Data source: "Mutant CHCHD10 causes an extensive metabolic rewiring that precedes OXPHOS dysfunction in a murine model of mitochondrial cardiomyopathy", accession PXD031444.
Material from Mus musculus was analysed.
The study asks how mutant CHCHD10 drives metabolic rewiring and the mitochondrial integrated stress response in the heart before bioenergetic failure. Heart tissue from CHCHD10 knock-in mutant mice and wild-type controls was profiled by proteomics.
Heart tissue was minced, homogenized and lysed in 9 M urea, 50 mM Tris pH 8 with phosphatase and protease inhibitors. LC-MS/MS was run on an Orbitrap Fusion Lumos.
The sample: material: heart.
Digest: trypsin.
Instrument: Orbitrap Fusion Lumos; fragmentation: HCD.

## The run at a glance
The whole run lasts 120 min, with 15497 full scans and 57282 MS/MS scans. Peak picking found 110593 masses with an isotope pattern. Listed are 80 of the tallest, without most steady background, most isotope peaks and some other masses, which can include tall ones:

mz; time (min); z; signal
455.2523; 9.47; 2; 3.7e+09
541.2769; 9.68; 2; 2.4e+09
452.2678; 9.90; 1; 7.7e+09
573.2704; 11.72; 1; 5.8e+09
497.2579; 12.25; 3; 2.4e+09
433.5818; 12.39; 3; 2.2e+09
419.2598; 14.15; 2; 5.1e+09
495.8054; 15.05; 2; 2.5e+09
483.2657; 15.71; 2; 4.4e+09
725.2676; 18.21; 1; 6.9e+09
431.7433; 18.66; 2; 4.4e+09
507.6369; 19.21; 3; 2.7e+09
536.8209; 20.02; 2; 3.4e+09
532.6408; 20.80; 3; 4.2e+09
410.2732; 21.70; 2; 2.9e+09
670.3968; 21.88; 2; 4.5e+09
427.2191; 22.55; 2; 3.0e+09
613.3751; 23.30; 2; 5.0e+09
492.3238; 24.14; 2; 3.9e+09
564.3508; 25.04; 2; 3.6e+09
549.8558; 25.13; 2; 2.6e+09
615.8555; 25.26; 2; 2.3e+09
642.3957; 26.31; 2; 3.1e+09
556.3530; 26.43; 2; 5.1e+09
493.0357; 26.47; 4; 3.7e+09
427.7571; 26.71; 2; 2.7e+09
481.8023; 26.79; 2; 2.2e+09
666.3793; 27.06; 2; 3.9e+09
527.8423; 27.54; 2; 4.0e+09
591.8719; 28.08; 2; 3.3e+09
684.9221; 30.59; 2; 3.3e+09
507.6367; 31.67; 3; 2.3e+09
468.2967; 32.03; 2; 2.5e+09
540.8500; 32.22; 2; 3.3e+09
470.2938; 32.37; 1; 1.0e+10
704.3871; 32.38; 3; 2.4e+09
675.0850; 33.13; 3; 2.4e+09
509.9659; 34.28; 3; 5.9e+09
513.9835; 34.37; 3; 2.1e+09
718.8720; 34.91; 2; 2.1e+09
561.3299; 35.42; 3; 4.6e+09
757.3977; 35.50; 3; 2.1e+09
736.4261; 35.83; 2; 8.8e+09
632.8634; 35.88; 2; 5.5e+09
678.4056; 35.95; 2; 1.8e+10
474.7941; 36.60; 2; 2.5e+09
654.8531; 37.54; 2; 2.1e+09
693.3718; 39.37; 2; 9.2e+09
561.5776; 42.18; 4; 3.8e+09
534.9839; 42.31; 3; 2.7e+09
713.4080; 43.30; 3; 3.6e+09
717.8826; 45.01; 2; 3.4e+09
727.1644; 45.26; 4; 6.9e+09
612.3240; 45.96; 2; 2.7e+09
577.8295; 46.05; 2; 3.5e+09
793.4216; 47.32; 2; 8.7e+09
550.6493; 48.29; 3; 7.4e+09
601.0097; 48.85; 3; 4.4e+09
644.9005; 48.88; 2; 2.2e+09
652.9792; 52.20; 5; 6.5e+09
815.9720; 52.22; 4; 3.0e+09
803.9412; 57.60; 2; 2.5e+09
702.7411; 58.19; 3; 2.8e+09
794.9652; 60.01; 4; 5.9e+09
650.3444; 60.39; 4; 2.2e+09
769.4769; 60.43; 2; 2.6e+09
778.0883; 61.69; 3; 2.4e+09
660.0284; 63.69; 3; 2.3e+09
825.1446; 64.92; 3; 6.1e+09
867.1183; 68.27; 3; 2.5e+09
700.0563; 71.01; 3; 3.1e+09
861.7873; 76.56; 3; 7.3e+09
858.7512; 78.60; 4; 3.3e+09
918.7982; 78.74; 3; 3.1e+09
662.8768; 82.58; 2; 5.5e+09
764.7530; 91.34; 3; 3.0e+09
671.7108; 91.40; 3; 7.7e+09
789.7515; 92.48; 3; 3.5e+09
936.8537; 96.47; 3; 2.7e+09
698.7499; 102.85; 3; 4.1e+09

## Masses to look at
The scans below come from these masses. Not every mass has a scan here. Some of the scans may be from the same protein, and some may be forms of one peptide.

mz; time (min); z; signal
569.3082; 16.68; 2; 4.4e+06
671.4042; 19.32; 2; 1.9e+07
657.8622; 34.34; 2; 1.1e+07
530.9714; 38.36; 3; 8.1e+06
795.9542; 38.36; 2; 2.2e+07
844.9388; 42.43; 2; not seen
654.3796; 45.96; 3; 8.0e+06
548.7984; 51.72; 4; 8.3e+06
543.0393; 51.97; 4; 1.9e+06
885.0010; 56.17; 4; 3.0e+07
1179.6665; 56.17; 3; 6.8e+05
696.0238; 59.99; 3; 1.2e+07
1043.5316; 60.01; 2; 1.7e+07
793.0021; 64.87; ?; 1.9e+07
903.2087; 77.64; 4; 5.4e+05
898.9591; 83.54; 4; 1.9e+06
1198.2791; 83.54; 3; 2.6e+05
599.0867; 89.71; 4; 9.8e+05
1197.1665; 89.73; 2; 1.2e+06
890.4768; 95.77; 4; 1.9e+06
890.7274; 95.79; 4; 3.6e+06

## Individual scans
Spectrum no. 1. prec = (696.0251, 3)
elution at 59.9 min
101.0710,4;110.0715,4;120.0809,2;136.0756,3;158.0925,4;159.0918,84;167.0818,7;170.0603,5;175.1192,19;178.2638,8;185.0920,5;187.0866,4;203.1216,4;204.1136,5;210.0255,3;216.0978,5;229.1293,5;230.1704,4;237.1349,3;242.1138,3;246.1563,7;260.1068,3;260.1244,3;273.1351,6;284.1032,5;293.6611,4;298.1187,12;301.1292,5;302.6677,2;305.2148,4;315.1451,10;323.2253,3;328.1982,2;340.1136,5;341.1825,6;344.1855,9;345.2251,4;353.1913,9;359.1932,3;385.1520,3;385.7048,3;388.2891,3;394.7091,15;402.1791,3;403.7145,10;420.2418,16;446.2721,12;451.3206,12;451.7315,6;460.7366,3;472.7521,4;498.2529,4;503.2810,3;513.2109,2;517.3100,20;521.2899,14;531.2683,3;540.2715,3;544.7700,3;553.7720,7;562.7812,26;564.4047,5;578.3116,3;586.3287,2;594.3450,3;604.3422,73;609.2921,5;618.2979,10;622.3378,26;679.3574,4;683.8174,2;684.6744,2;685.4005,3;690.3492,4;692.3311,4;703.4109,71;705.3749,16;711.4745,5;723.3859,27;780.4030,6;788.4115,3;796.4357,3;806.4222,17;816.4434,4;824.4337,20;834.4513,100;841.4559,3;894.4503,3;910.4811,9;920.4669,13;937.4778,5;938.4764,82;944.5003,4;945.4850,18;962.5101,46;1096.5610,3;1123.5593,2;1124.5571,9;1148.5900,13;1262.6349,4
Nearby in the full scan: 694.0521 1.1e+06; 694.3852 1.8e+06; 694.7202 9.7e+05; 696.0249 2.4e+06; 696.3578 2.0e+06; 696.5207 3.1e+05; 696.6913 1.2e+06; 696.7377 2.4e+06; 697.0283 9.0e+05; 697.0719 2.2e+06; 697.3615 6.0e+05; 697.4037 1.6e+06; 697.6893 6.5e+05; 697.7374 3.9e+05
Annotation:
175.12  y1 +R
246.16  y2 +A
345.23  y3 +V
446.27  y4 +T
517.31  y5 +A
604.34  y6 +S
703.41  y7 +V
834.45  y8 +M
962.51  y9 +Q
1148.59  y10 +W
1262.63  y11 +N
420.24  b1 +(tmtpro)-D
521.29  b2 +T
622.34  b3 +T
723.39  b4 +T
824.43  b5 +T
938.48  b6 +N
1124.56  b7 +W
158.09  y1-NH3
229.13  y2-NH3
328.20  y3-NH3
586.33  y6-H2O
685.40  y7-H2O
816.44  y8-H2O
944.50  y9-H2O
945.49  y9-NH3
472.75  y9-H2O++
503.28  b2-H2O
705.37  b4-H2O
806.42  b5-H2O
920.47  b6-H2O
594.35  a3
796.44  a5
910.48  a6
1096.56  a7
690.35  p-NH3+++
216.10  internal TN
242.11  internal SAT-H2O
260.11  internal QM
260.12  internal SAT
273.14  internal NW-CO
301.13  internal NW
315.15  internal WQ
359.19  internal VSAT
402.18  internal TNW
101.07  Q immonium
159.09  W immonium
305.21  intact tag
Match: (tmtpro)-DTTTTNWQMVSATVAR [very strong]

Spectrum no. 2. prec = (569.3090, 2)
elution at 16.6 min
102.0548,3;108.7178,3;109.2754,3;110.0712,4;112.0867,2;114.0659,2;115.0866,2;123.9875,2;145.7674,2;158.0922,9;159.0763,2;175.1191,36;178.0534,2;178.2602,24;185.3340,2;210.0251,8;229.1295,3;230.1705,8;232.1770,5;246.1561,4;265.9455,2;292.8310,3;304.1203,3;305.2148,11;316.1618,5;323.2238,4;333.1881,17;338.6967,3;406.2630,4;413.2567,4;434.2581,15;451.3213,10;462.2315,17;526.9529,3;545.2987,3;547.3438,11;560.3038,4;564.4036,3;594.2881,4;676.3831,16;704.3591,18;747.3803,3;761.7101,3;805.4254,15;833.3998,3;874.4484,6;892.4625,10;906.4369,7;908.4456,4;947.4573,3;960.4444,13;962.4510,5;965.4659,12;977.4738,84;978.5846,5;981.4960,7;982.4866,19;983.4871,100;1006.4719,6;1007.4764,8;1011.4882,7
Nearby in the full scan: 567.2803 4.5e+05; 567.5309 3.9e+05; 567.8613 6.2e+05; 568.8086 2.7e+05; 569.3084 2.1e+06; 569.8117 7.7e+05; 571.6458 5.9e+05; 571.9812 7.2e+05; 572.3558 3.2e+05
Annotation:
175.12  y1 +R
246.16  y2 +A
333.19  y3 +S
462.23  y4 +E
704.36  y6 +IE
434.26  b1 +(tmtpro)-E
547.34  b2 +I
676.38  b3 +E
805.43  b4 +E
892.46  b5 +S
158.09  y1-NH3
229.13  y2-NH3
316.16  y3-NH3
874.45  b5-H2O
406.26  a1
560.30  p-H2O++
102.05  E immonium
112.09  R-NH3 immonium
305.21  intact tag
Match: (tmtpro)-EIEESAR [very strong]

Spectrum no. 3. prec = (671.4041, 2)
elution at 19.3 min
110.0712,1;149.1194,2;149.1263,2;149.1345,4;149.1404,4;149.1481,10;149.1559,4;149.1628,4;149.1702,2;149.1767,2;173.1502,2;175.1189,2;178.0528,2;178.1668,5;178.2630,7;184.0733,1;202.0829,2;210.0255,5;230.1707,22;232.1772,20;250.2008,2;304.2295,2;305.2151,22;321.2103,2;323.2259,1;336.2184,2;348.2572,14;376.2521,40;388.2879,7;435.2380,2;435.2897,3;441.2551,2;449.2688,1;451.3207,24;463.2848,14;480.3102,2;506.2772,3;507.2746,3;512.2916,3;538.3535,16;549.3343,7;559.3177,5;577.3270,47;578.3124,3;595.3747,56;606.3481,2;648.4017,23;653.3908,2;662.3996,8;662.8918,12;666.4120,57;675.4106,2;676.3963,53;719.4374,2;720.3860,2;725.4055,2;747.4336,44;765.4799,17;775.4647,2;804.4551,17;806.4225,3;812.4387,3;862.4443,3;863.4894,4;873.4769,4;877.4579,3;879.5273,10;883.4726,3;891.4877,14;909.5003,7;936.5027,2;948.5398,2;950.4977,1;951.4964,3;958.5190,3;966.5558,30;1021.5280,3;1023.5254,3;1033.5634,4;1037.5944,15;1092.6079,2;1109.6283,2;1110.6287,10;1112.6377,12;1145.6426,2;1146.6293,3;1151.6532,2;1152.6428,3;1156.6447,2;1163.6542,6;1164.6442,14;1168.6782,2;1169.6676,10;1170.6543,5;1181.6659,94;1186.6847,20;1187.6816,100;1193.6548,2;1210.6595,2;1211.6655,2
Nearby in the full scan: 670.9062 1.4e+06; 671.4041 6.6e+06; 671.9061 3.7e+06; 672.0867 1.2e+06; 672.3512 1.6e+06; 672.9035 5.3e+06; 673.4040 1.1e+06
Annotation:
451.32  y1 +K(tmtpro)
538.35  y2 +S
595.37  y3 +G
666.41  y4 +A
765.48  y5 +V
879.53  y6 +N
966.56  y7 +S
376.25  b1 +(tmtpro)-A
463.28  b2 +S
577.33  b3 +N
676.40  b4 +V
747.43  b5 +A
804.46  b6 +G
891.49  b7 +S
648.40  y4-H2O
948.54  y7-H2O
559.32  b3-H2O
873.48  b7-H2O
348.26  a1
435.29  a2
549.33  a3
719.44  a5
863.49  a7
662.40  p-H2O++
662.89  p-NH3++
184.07  internal SN-H2O
202.08  internal SN
305.22  intact tag
Match: (tmtpro)-ASNVAGSK(tmtpro) [very strong]

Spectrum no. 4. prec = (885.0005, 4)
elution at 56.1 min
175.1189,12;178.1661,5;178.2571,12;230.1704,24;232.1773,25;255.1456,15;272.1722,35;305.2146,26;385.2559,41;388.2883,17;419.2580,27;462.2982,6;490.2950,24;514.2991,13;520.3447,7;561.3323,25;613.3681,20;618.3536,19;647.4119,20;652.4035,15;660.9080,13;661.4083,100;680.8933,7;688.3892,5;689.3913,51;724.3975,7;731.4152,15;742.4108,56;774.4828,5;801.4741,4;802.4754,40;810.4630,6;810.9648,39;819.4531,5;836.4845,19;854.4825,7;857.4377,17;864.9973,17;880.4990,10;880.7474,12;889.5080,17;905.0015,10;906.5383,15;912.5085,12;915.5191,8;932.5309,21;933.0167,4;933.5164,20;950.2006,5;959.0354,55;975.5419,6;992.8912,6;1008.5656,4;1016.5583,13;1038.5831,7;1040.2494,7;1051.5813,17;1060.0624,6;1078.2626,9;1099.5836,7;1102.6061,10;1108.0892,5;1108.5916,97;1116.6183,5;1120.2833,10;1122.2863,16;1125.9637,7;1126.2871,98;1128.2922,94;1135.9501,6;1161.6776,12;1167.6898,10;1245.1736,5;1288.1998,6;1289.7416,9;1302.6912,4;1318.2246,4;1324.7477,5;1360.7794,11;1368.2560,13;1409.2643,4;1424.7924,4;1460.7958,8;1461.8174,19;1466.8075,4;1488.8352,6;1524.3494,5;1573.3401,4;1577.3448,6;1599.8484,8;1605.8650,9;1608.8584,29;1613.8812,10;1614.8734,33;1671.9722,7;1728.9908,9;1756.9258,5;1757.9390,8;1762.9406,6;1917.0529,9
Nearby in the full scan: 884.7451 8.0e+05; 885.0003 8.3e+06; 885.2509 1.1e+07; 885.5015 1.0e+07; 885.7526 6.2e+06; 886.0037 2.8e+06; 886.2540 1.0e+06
Annotation:
175.12  y1 +R
272.17  y2 +P
385.26  y3 +L
514.30  y4 +E
613.37  y5 +V
742.41  y6 +E
857.44  y7 +D
1289.74  y8 +K(tmtpro)
1360.78  y9 +A
680.89  y9++
1461.82  y10 +T
731.42  y10++
1671.97  y12 +PI
836.48  y12++
1728.99  y13 +G
865.00  y13++
915.52  y14++ +T
1917.05  y15 +S
959.04  y15++
1016.56  y16++ +D
1060.06  y17++ +S
1108.59  y18++ +P
1324.75  y19++ +K(tmtpro)
1368.26  y20++ +S
912.51  y20+++
1424.79  y21++ +I
950.20  y21+++
1488.84  y23++ +GA
992.89  y23+++
1524.35  y24++ +A
1040.25  y25+++ +A
419.26  b1 +(tmtpro)-N
490.30  b2 +A
561.33  b3 +A
618.35  b4 +G
689.39  b5 +A
802.48  b6 +I
889.51  b7 +S
661.41  b8++ +K(tmtpro)
810.96  b11++ +PSD
854.48  b12++ +S
905.00  b13++ +T
933.52  b14++ +G
1038.58  b16++ +PI
932.53  b20+++
975.54  b21+++ +E
1008.57  b22+++ +V
1051.58  b23+++ +E
255.15  y2-NH3
724.40  y6-H2O
1099.58  y18-H2O++
652.40  b8-H2O++
462.30  a2
774.48  a6
880.50  p-H2O++++
880.75  p-NH3++++
520.34  internal SK(tmtpro)
305.21  intact tag
Match: (tmtpro)-NAAGAISK(tmtpro)PSDSTGPITAK(tmtpro)DEVELPR [very strong]

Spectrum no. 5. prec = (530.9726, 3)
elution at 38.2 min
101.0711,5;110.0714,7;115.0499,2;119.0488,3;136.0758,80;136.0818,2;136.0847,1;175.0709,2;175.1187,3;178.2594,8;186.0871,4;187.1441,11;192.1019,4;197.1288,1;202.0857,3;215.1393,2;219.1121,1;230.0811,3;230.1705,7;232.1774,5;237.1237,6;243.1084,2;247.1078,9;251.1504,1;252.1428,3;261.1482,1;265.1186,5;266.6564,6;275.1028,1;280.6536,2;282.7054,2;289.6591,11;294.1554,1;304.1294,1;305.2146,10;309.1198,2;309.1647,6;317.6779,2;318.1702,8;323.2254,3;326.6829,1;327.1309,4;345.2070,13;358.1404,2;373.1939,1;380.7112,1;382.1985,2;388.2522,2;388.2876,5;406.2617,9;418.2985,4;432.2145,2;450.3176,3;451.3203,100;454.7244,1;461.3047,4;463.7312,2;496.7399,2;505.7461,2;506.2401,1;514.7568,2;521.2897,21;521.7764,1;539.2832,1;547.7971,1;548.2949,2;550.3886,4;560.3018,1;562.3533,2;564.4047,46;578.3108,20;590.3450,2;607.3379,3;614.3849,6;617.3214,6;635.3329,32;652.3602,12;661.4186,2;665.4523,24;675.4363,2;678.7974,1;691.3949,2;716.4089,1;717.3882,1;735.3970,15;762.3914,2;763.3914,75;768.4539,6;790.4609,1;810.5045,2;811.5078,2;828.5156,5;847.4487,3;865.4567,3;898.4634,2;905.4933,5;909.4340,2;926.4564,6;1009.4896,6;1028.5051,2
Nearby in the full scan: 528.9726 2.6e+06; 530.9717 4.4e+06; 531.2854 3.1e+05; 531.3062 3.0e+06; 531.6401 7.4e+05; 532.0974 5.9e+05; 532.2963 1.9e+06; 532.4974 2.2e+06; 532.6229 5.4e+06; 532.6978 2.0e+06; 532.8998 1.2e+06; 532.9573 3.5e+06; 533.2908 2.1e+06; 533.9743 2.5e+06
Annotation:
451.32  y1 +K(tmtpro)
564.40  y2 +L
282.71  y2++
665.45  y3 +T
828.52  y4 +Y
406.26  b1 +(tmtpro)-T
521.29  b2 +D
578.31  b3 +G
635.33  b4 +G
763.39  b5 +Q
926.46  b6 +Y
810.50  y4-H2O
560.30  b3-H2O
617.32  b4-H2O
909.43  b6-NH3
1009.49  b7-H2O
607.34  a4
735.40  a5
898.46  a6
115.05  internal GG
186.09  internal GQ
187.14  internal TL-CO
197.13  internal TL-H2O
215.14  internal TL
237.12  internal YT-CO
243.11  internal GGQ
247.11  internal YT-H2O
265.12  internal YT
101.07  Q immonium
136.08  Y immonium
305.21  intact tag
Match: (tmtpro)-TDGGQYTLK(tmtpro) [very strong]

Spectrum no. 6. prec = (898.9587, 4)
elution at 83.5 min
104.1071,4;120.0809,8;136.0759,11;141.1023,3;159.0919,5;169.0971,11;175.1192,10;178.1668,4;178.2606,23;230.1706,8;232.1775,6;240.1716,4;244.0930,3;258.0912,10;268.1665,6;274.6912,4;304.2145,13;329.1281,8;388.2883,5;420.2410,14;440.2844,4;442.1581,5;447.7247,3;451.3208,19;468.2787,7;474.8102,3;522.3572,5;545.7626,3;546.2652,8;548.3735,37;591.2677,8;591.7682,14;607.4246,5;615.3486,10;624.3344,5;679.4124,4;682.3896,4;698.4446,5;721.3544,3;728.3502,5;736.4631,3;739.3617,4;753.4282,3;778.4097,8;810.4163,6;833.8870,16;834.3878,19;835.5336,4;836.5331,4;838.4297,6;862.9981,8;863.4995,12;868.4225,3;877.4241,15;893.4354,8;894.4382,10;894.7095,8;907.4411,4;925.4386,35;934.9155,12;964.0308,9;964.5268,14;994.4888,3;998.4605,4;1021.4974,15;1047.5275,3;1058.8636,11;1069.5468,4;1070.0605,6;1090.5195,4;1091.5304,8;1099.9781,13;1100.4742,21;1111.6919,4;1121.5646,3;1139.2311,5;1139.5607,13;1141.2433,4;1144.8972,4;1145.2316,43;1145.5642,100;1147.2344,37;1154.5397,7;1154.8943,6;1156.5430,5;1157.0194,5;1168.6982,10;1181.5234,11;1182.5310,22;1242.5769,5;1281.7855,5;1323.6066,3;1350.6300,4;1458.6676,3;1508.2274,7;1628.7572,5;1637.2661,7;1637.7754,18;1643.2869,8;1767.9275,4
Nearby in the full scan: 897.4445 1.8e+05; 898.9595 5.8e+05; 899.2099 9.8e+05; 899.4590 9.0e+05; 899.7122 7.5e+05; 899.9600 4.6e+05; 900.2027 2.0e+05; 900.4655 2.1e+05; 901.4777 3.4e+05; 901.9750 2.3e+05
Annotation:
175.12  y1 +R
607.42  y2 +K(tmtpro)
304.21  y2++
736.46  y3 +E
835.53  y4 +V
474.81  y5++ +I
1168.70  y7 +GY
1281.79  y8 +I
863.00  y13++
964.03  y15++ +SD
1070.06  y17++ +PD
420.24  b1 +(tmtpro)-D
739.36  b4 +SMT
838.43  b5 +V
998.46  b6 +C(cam)
833.89  b11++
934.92  b13++ +SD
1099.98  b17++
721.35  b4-H2O
136.08  Y immonium
159.09  W immonium
834.39  b11++ iso1
863.50  y13++ iso1
964.53  y15++ iso1
1100.47  b17++ iso1
Match: (tmtpro)-DSMTVC(cam)WNRPDSDGGSEIIGYIVEK(tmtpro)R [very strong]

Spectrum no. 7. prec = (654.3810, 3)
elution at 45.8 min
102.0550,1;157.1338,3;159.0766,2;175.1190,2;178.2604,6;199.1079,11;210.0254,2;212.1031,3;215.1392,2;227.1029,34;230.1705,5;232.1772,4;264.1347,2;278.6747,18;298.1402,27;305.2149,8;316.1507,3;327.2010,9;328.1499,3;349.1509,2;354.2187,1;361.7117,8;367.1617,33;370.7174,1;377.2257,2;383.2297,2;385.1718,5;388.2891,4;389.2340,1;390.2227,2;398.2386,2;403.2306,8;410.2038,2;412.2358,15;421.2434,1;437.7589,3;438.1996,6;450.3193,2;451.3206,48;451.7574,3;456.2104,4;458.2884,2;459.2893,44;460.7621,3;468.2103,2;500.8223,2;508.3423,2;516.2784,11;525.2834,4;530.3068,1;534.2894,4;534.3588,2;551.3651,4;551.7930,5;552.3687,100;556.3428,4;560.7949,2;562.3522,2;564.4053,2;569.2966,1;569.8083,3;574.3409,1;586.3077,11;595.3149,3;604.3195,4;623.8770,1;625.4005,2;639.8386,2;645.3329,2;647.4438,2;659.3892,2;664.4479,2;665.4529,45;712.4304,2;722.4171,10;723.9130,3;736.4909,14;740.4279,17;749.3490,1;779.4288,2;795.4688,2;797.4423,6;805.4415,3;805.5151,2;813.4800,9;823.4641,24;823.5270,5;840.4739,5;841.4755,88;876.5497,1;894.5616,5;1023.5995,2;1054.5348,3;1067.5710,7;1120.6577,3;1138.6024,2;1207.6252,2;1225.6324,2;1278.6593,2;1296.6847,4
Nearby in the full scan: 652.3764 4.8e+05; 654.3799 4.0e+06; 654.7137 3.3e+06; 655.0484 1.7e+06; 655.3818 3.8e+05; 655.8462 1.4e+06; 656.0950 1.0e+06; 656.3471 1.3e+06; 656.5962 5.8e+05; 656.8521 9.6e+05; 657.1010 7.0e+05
Annotation:
451.32  y1 +K(tmtpro)
552.37  y2 +T
665.45  y3 +I
736.49  y4 +A
823.53  y5 +S
894.56  y6 +A
1023.60  y7 +E
1120.66  y8 +P
459.29  b2 +(tmtpro)-PG
556.34  b3 +P
740.43  b5 +PS
841.48  b6 +T
1067.57  b8 +PE
1138.60  b9 +A
1225.63  b10 +S
1296.68  b11 +A
534.36  y2-H2O
647.44  y3-H2O
805.52  y5-H2O
876.55  y6-H2O
722.42  b5-H2O
823.46  b6-H2O
1207.63  b10-H2O
1278.66  b11-H2O
712.43  a5
813.48  a6
159.08  internal AS
199.11  internal TP
215.14  internal IT
227.10  internal PE
298.14  internal PEA
328.15  internal TPE
385.17  internal PEAS
456.21  internal PEASA
569.30  internal PEASAI
102.06  E immonium
305.21  intact tag
Match: (tmtpro)-PGPPSTPEASAITK(tmtpro) [very strong]

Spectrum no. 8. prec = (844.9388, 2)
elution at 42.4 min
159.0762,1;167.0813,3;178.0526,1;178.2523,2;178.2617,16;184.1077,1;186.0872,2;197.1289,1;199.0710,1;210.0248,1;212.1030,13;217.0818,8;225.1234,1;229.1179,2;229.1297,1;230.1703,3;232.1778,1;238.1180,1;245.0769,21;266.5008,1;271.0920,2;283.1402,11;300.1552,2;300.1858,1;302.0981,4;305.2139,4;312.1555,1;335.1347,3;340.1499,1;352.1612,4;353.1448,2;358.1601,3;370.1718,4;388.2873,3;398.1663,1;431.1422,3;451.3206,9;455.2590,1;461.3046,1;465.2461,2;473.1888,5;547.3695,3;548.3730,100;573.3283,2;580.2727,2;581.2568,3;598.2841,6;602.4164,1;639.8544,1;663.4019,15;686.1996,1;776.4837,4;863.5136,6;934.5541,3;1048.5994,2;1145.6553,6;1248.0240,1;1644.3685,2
Annotation:
451.32  y1 +K(tmtpro)
548.37  y2 +P
663.40  y3 +D
776.48  y4 +L
863.51  y5 +S
934.55  y6 +A
1048.60  y7 +N
1145.66  y8 +P
573.33  y8++
245.08  b2 +DE
358.16  b3 +I
473.19  b4 +D
340.15  b3-H2O
217.08  a2
159.08  internal AS
184.11  internal PN-CO
186.09  internal NA
212.10  internal PN
229.12  internal ID
283.14  internal APN
300.16  internal IDA
370.17  internal PNAS
398.17  internal DAPN
598.28  internal PNASLD
305.21  intact tag
Match: DEIDAPNASLDPK(tmtpro) [very strong]

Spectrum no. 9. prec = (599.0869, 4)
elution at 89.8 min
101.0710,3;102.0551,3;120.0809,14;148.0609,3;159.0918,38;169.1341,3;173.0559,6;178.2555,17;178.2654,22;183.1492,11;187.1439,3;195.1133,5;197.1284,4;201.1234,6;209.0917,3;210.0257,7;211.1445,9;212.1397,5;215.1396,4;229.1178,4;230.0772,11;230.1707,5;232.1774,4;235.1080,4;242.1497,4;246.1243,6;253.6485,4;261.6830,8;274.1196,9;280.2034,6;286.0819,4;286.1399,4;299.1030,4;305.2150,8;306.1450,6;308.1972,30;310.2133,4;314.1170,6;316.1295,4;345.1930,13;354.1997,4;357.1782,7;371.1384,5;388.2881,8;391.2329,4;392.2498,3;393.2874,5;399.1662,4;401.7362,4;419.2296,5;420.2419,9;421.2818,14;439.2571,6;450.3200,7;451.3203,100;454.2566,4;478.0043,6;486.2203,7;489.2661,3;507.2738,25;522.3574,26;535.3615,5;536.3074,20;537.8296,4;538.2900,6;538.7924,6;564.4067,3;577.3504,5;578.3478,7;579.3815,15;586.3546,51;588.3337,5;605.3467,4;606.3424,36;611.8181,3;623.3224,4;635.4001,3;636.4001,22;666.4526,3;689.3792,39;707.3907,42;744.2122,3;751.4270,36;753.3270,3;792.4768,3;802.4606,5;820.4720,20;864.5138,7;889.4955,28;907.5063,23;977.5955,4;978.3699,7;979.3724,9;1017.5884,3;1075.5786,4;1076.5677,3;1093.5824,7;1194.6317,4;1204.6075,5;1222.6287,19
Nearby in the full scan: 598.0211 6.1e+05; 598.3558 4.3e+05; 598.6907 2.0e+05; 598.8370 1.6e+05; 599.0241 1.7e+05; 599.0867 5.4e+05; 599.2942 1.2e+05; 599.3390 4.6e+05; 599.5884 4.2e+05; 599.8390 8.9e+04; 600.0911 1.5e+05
Annotation:
451.32  y1 +K(tmtpro)
522.36  y2 +A
261.68  y2++
579.38  y3 +G
636.40  y4 +G
751.43  y5 +D
864.51  y6 +I
977.60  y7 +L
537.83  y8++ +P
586.35  y9++ +P
420.24  b1 +(tmtpro)-D
507.27  b2 +S
606.34  b3 +V
707.39  b4 +T
820.47  b5 +L
907.51  b6 +S
1093.58  b7 +W
1222.63  b8 +E
577.35  y9-H2O++
489.27  b2-H2O
588.33  b3-H2O
689.38  b4-H2O
802.46  b5-H2O
889.50  b6-H2O
1075.58  b7-H2O
1204.61  b8-H2O
392.25  a1
578.35  a3
792.48  a5
1194.63  a8
173.06  internal DG
183.15  internal PL-CO
187.14  internal TL-CO
195.11  internal PP
197.13  internal TL-H2O
201.12  internal VT
211.14  internal PL
215.14  internal TL
229.12  internal ID
230.08  internal DGG
246.12  internal SW-CO
274.12  internal SW
286.14  internal IDG
308.20  internal PPL
316.13  internal WE
421.28  internal PPLI
439.26  internal PLID
536.31  internal PPLID
102.06  E immonium
159.09  W immonium
305.22  intact tag
Match: (tmtpro)-DSVTLSWEPPLIDGGAK(tmtpro) [very strong]

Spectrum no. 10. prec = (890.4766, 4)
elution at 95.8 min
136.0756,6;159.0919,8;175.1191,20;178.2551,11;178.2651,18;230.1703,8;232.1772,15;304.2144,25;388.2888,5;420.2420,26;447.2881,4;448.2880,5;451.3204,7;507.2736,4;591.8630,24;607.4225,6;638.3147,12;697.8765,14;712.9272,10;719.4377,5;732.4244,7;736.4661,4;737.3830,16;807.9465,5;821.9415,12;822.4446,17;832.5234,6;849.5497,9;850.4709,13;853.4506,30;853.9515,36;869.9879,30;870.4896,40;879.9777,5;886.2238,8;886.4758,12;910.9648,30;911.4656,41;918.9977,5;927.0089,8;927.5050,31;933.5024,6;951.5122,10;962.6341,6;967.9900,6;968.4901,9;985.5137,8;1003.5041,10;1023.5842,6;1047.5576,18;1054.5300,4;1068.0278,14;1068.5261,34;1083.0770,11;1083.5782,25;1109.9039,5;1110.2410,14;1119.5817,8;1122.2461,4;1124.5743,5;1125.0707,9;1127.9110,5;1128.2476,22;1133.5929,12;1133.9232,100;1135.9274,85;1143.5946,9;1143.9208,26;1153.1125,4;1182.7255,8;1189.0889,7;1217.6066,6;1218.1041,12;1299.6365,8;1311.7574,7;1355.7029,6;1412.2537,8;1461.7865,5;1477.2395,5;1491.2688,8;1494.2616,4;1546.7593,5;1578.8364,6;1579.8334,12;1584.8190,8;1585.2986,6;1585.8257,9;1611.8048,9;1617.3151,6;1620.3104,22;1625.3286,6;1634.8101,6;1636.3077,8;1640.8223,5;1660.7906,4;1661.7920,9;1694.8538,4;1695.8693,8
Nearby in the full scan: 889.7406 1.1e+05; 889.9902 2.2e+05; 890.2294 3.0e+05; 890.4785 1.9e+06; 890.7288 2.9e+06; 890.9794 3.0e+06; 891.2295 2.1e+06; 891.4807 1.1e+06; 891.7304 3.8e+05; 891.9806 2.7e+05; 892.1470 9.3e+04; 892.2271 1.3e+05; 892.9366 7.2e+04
Annotation:
175.12  y1 +R
607.42  y2 +K(tmtpro)
304.21  y2++
736.47  y3 +E
849.55  y4 +L
962.63  y5 +I
1182.73  y7 +GY
591.86  y7++
1311.76  y8 +E
712.93  y9++ +I
869.99  y13++
927.51  y14++ +D
1083.08  y17++ +PVD
420.24  b1 +(tmtpro)-D
507.27  b2 +S
638.31  b3 +M
737.38  b4 +V
850.47  b5 +L
951.51  b6 +T
697.88  b9++ +WTR
853.45  b12++ +PVD
910.96  b13++ +D
967.99  b15++ +GG
1003.50  b16++ +A
1068.03  b17++ +E
1124.57  b18++ +I
1189.09  b19++ +E
1217.61  b20++ +G
719.44  y3-NH3
832.52  y4-NH3
919.00  y14-NH3++
933.50  b6-H2O
1119.58  b7-H2O
886.22  p-NH3++++
136.08  Y immonium
159.09  W immonium
853.95  b12++ iso1
870.49  y13++ iso1
886.48  p-NH3++++ iso1
911.47  b13++ iso1
968.49  b15++ iso1
1068.53  b17++ iso1
1083.58  y17++ iso1
1125.07  b18++ iso1
1218.10  b20++ iso1
Match: (tmtpro)-DSMVLTWTRPVDDGGAEIEGYILEK(tmtpro)R [very strong]

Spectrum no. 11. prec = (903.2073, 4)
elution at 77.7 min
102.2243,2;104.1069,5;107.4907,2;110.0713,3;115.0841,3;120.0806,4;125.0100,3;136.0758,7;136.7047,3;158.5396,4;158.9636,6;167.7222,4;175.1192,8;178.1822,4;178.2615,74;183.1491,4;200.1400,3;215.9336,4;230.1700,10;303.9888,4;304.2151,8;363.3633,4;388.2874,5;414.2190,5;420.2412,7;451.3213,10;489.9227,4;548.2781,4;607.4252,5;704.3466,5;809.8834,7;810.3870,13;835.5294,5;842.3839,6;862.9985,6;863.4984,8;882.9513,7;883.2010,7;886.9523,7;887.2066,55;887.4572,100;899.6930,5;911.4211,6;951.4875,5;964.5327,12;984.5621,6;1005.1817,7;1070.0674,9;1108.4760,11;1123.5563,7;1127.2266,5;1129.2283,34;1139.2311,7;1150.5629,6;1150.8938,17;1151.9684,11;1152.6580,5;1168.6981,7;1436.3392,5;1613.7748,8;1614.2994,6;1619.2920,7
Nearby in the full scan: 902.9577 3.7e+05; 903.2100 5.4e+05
Annotation:
175.12  y1 +R
607.43  y2 +K(tmtpro)
304.22  y2++
835.53  y4 +VE
1168.70  y7 +GYI
863.00  y13++
1070.07  y17++
420.24  b1 +(tmtpro)-D
886.95  p-CH4SO++++
136.08  Y immonium
863.50  y13++ iso1
887.21  p-CH4SO++++ iso1
887.46  p-CH4SO++++ iso2
Match: (tmtpro)-DSM(ox)TVC(cam)WNRPDSDGGSEIIGYIVEK(tmtpro)R selected as M+1 [moderate] / (tmtpro)-DSM(ox)TVC(cam)WN(deam)RPDSDGGSEIIGYIVEK(tmtpro)R [very weak]
Deamidation and a 13C precursor both add about 1 Da.

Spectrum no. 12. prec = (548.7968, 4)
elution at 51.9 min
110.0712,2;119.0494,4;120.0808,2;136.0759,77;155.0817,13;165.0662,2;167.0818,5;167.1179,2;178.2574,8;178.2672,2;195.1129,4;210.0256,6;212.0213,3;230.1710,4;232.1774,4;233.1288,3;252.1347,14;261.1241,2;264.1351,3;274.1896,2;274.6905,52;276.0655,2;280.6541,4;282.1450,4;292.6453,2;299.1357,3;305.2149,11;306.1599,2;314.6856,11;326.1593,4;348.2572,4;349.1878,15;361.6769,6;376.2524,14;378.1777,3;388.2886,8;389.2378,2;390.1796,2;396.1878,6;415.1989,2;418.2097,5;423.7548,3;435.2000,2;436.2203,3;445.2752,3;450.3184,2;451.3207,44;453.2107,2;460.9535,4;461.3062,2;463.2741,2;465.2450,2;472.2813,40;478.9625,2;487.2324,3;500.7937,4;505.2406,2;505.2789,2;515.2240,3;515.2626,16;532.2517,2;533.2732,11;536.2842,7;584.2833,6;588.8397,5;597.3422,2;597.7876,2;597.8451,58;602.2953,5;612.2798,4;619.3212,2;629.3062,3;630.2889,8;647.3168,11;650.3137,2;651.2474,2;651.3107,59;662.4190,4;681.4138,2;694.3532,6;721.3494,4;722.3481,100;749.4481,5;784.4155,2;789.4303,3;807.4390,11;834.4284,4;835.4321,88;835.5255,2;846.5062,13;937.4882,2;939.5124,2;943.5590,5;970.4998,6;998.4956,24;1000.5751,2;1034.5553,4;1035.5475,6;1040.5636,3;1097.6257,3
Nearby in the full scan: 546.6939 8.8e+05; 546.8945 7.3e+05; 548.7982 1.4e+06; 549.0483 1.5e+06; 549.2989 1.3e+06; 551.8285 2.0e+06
Annotation:
451.32  y1 +K(tmtpro)
274.69  y2++ +P
662.42  y3 +N
749.45  y4 +S
846.51  y5 +P
423.75  y5++
943.56  y6 +P
472.28  y6++
1000.58  y7 +G
500.79  y7++
1097.63  y8 +P
597.85  y9++ +P
376.25  b1 +(tmtpro)-A
536.28  b2 +C(cam)
651.31  b3 +D
722.35  b4 +A
835.43  b5 +L
998.50  b6 +Y
463.27  y6-H2O++
588.84  y9-H2O++
348.26  a1
694.35  a4
807.44  a5
970.50  a6
155.08  internal PG
167.12  internal PP-CO
195.11  internal PP
233.13  internal YP-CO
252.13  internal PPG
261.12  internal YP
264.14  internal PPS-H2O
276.07  internal C(cam)D
282.15  internal PPS
299.14  internal PSN
349.19  internal PPGP
396.19  internal PPSN
415.20  internal YPPG
436.22  internal PGPPS
533.27  internal PPGPPS
136.08  Y immonium
305.21  intact tag
Match: (tmtpro)-AC(cam)DALYPPGPPSNPK(tmtpro) [very strong]

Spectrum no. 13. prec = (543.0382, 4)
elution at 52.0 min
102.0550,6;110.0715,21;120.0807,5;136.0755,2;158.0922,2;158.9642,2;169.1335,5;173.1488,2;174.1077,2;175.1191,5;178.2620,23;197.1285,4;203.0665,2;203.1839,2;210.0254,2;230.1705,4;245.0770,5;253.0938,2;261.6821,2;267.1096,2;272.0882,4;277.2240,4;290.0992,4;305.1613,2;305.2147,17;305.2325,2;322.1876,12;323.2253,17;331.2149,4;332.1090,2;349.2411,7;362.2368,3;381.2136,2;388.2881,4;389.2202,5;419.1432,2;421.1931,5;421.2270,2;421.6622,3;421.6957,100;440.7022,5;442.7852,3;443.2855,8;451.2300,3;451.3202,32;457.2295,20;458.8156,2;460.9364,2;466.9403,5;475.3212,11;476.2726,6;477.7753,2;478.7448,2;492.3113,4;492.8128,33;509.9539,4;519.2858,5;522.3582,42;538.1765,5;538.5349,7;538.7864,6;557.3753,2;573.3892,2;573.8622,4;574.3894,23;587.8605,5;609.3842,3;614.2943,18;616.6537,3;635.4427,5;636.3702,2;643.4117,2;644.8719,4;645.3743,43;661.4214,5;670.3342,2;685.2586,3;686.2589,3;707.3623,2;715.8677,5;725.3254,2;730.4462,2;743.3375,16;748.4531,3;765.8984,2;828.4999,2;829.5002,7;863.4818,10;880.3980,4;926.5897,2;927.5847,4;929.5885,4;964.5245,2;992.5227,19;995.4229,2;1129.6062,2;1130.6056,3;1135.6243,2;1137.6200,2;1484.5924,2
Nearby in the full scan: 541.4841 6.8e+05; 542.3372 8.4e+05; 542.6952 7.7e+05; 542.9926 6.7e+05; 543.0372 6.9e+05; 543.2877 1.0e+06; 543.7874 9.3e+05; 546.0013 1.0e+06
Annotation:
175.12  y1 +R
322.19  y2 +F
451.23  y3 +E
614.29  y4 +Y
743.34  y5 +E
880.40  y6 +H
440.70  y6++
995.42  y7 +D
587.86  b8++
645.37  b9++ +D
476.27  b10+++ +H
519.29  b11+++ +E
616.65  b13+++ +YE
158.09  y1-NH3
305.16  y2-NH3
725.33  y5-H2O
557.38  b2-NH3
636.37  b9-H2O++
538.53  p-H2O++++
538.79  p-NH3++++
102.06  E immonium
110.07  H immonium
120.08  F immonium
136.08  Y immonium
305.21  intact tag
Match: (tmtpro)-LRVTGLTEDHEYEFR [very strong]
Another precursor seems to contribute: (tmtpro)-GLVSSDELAK(tmtpro) (3+, m/z 542.99): y1 451.32, b2 475.32, y2 522.36, b3 574.39, y3 635.44, b4 661.42, b5 748.45, b6 863.48, b7 992.52

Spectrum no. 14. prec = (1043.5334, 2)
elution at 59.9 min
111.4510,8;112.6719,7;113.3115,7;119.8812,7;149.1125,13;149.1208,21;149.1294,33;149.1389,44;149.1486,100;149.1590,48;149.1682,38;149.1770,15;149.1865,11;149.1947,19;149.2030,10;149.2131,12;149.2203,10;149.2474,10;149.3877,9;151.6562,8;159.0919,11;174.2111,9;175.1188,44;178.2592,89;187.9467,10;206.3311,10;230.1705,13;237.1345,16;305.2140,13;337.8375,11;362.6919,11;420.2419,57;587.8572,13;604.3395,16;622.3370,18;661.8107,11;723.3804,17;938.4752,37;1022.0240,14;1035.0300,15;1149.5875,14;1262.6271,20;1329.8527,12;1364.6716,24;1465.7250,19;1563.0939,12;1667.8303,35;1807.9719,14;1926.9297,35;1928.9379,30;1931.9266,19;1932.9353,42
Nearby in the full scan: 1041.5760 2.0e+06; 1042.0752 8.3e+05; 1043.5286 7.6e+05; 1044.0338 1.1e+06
Same neutral mass as scan 1, in a different charge state and at about the same time. Shared peaks include that scan's b1, b3, b4, b6, y1, y6 and y11.
Annotation:
175.12  y1 +R
604.34  y6
1262.63  y11
420.24  b1 +(tmtpro)-D
622.34  b3 +TT
723.38  b4 +T
938.48  b6 +TN
1035.03  p-NH3++
159.09  W immonium
305.21  intact tag
Match: (tmtpro)-DTTTTNWQMVSATVAR [strong]

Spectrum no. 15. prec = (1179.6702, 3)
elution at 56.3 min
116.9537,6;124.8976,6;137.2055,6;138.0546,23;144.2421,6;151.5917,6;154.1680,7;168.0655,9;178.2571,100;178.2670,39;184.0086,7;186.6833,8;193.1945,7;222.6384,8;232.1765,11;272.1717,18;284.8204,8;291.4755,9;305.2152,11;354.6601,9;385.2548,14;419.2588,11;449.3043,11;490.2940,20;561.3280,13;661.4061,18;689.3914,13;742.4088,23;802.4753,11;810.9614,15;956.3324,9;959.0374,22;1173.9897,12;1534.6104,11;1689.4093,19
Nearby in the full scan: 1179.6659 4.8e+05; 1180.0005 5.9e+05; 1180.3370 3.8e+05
The same neutral mass as scan 4, at another charge and at about the same time. The peaks in common include scan 4's b5, b6, b8++, b11++, y2, y3, y6 and y15++.
Annotation:
272.17  y2 +PR
385.25  y3 +L
742.41  y6 +EVE
959.04  y15++
419.26  b1 +(tmtpro)-N
490.29  b2 +A
561.33  b3 +A
689.39  b5 +GA
802.48  b6 +I
661.41  b8++ +SK(tmtpro)
810.96  b11++ +PSD
1173.99  p-NH3+++
305.22  intact tag
Match: (tmtpro)-NAAGAISK(tmtpro)PSDSTGPITAK(tmtpro)DEVELPR [strong]

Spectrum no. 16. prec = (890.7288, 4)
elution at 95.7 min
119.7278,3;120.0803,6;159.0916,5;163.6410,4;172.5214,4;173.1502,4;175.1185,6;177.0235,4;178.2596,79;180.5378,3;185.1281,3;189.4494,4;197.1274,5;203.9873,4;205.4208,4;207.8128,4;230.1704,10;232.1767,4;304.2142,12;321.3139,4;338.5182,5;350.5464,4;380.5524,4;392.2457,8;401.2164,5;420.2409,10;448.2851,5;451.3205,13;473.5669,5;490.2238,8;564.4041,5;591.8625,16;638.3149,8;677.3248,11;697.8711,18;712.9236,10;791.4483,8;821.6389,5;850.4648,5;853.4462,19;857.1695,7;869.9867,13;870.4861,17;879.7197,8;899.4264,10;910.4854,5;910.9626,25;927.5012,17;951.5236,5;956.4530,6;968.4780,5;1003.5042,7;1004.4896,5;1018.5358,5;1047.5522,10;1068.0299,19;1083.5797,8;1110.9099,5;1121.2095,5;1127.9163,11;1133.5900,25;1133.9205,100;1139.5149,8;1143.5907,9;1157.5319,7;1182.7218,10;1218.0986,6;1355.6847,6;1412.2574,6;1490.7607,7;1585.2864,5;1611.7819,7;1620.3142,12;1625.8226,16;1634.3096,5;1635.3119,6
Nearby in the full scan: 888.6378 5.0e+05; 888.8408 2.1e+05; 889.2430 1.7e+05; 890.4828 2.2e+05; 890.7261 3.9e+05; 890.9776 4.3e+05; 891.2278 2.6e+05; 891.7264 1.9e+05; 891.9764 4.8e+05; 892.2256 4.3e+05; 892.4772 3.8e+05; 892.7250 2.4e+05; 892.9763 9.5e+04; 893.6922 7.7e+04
Annotation:
175.12  y1 +R
304.21  y2++ +K(tmtpro)
1182.72  y7
591.86  y7++
712.92  y9++ +IE
869.99  y13++
927.50  y14++ +D
420.24  b1 +(tmtpro)-D
638.31  b3 +SM
850.46  b5 +VL
951.52  b6 +T
697.87  b9++ +WTR
853.45  b12++ +PVD
910.96  b13++ +D
1003.50  b16++ +GGA
1068.03  b17++ +E
1355.68  b22++
392.25  a1
401.22  internal LTW
159.09  W immonium
870.49  y13++ iso1
Match: (tmtpro)-DSMVLTWTRPVDDGGAEIEGYILEK(tmtpro)R selected as M+1 [very strong]

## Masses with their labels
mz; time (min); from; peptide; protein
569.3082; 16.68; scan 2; (tmtpro)-EIEESAR; Ttn
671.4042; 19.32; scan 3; (tmtpro)-ASNVAGSK(tmtpro); Ttn
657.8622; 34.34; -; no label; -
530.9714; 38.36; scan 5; (tmtpro)-TDGGQYTLK(tmtpro); Ttn
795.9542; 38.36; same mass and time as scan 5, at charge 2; (tmtpro)-TDGGQYTLK(tmtpro); Ttn
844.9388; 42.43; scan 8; DEIDAPNASLDPK(tmtpro); Ttn
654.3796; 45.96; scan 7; (tmtpro)-PGPPSTPEASAITK(tmtpro); Ttn
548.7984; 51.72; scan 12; (tmtpro)-AC(cam)DALYPPGPPSNPK(tmtpro); Ttn
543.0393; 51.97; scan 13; (tmtpro)-LRVTGLTEDHEYEFR; Ttn
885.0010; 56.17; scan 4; (tmtpro)-NAAGAISK(tmtpro)PSDSTGPITAK(tmtpro)DEVELPR; Ttn
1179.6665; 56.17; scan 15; (tmtpro)-NAAGAISK(tmtpro)PSDSTGPITAK(tmtpro)DEVELPR; Ttn
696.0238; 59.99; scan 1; (tmtpro)-DTTTTNWQMVSATVAR; Ttn
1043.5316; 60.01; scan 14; (tmtpro)-DTTTTNWQMVSATVAR; Ttn
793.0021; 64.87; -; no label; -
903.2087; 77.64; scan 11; (tmtpro)-DSM(ox)TVC(cam)WNRPDSDGGSEIIGYIVEK(tmtpro)R selected as M+1 (uncertain); Ttn, if the peptide is right
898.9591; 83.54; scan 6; (tmtpro)-DSMTVC(cam)WNRPDSDGGSEIIGYIVEK(tmtpro)R; Ttn
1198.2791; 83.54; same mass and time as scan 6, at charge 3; (tmtpro)-DSMTVC(cam)WNRPDSDGGSEIIGYIVEK(tmtpro)R; Ttn
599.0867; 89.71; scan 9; (tmtpro)-DSVTLSWEPPLIDGGAK(tmtpro); Ttn
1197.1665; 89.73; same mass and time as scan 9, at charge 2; (tmtpro)-DSVTLSWEPPLIDGGAK(tmtpro); Ttn
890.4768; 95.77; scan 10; (tmtpro)-DSMVLTWTRPVDDGGAEIEGYILEK(tmtpro)R; Ttn
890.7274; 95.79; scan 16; (tmtpro)-DSMVLTWTRPVDDGGAEIEGYILEK(tmtpro)R selected as M+1; Ttn

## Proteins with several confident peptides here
- Scans 1, 2, 3, 4, 5, 6, 7, 8, 9, 10, 12, 13, 14, 15 and 16: 12 peptides of Titin (Ttn, A2ASS6). These scans cover residues 25388-25413, 25454-25460, 25489-25496, 25622-25647, 25667-25681, 26235-26250, 26489-26501, 26563-26571, 26691-26730, 26785-26799 and 27002-27018 of its 35213 residues. Scan 11 may belong here too.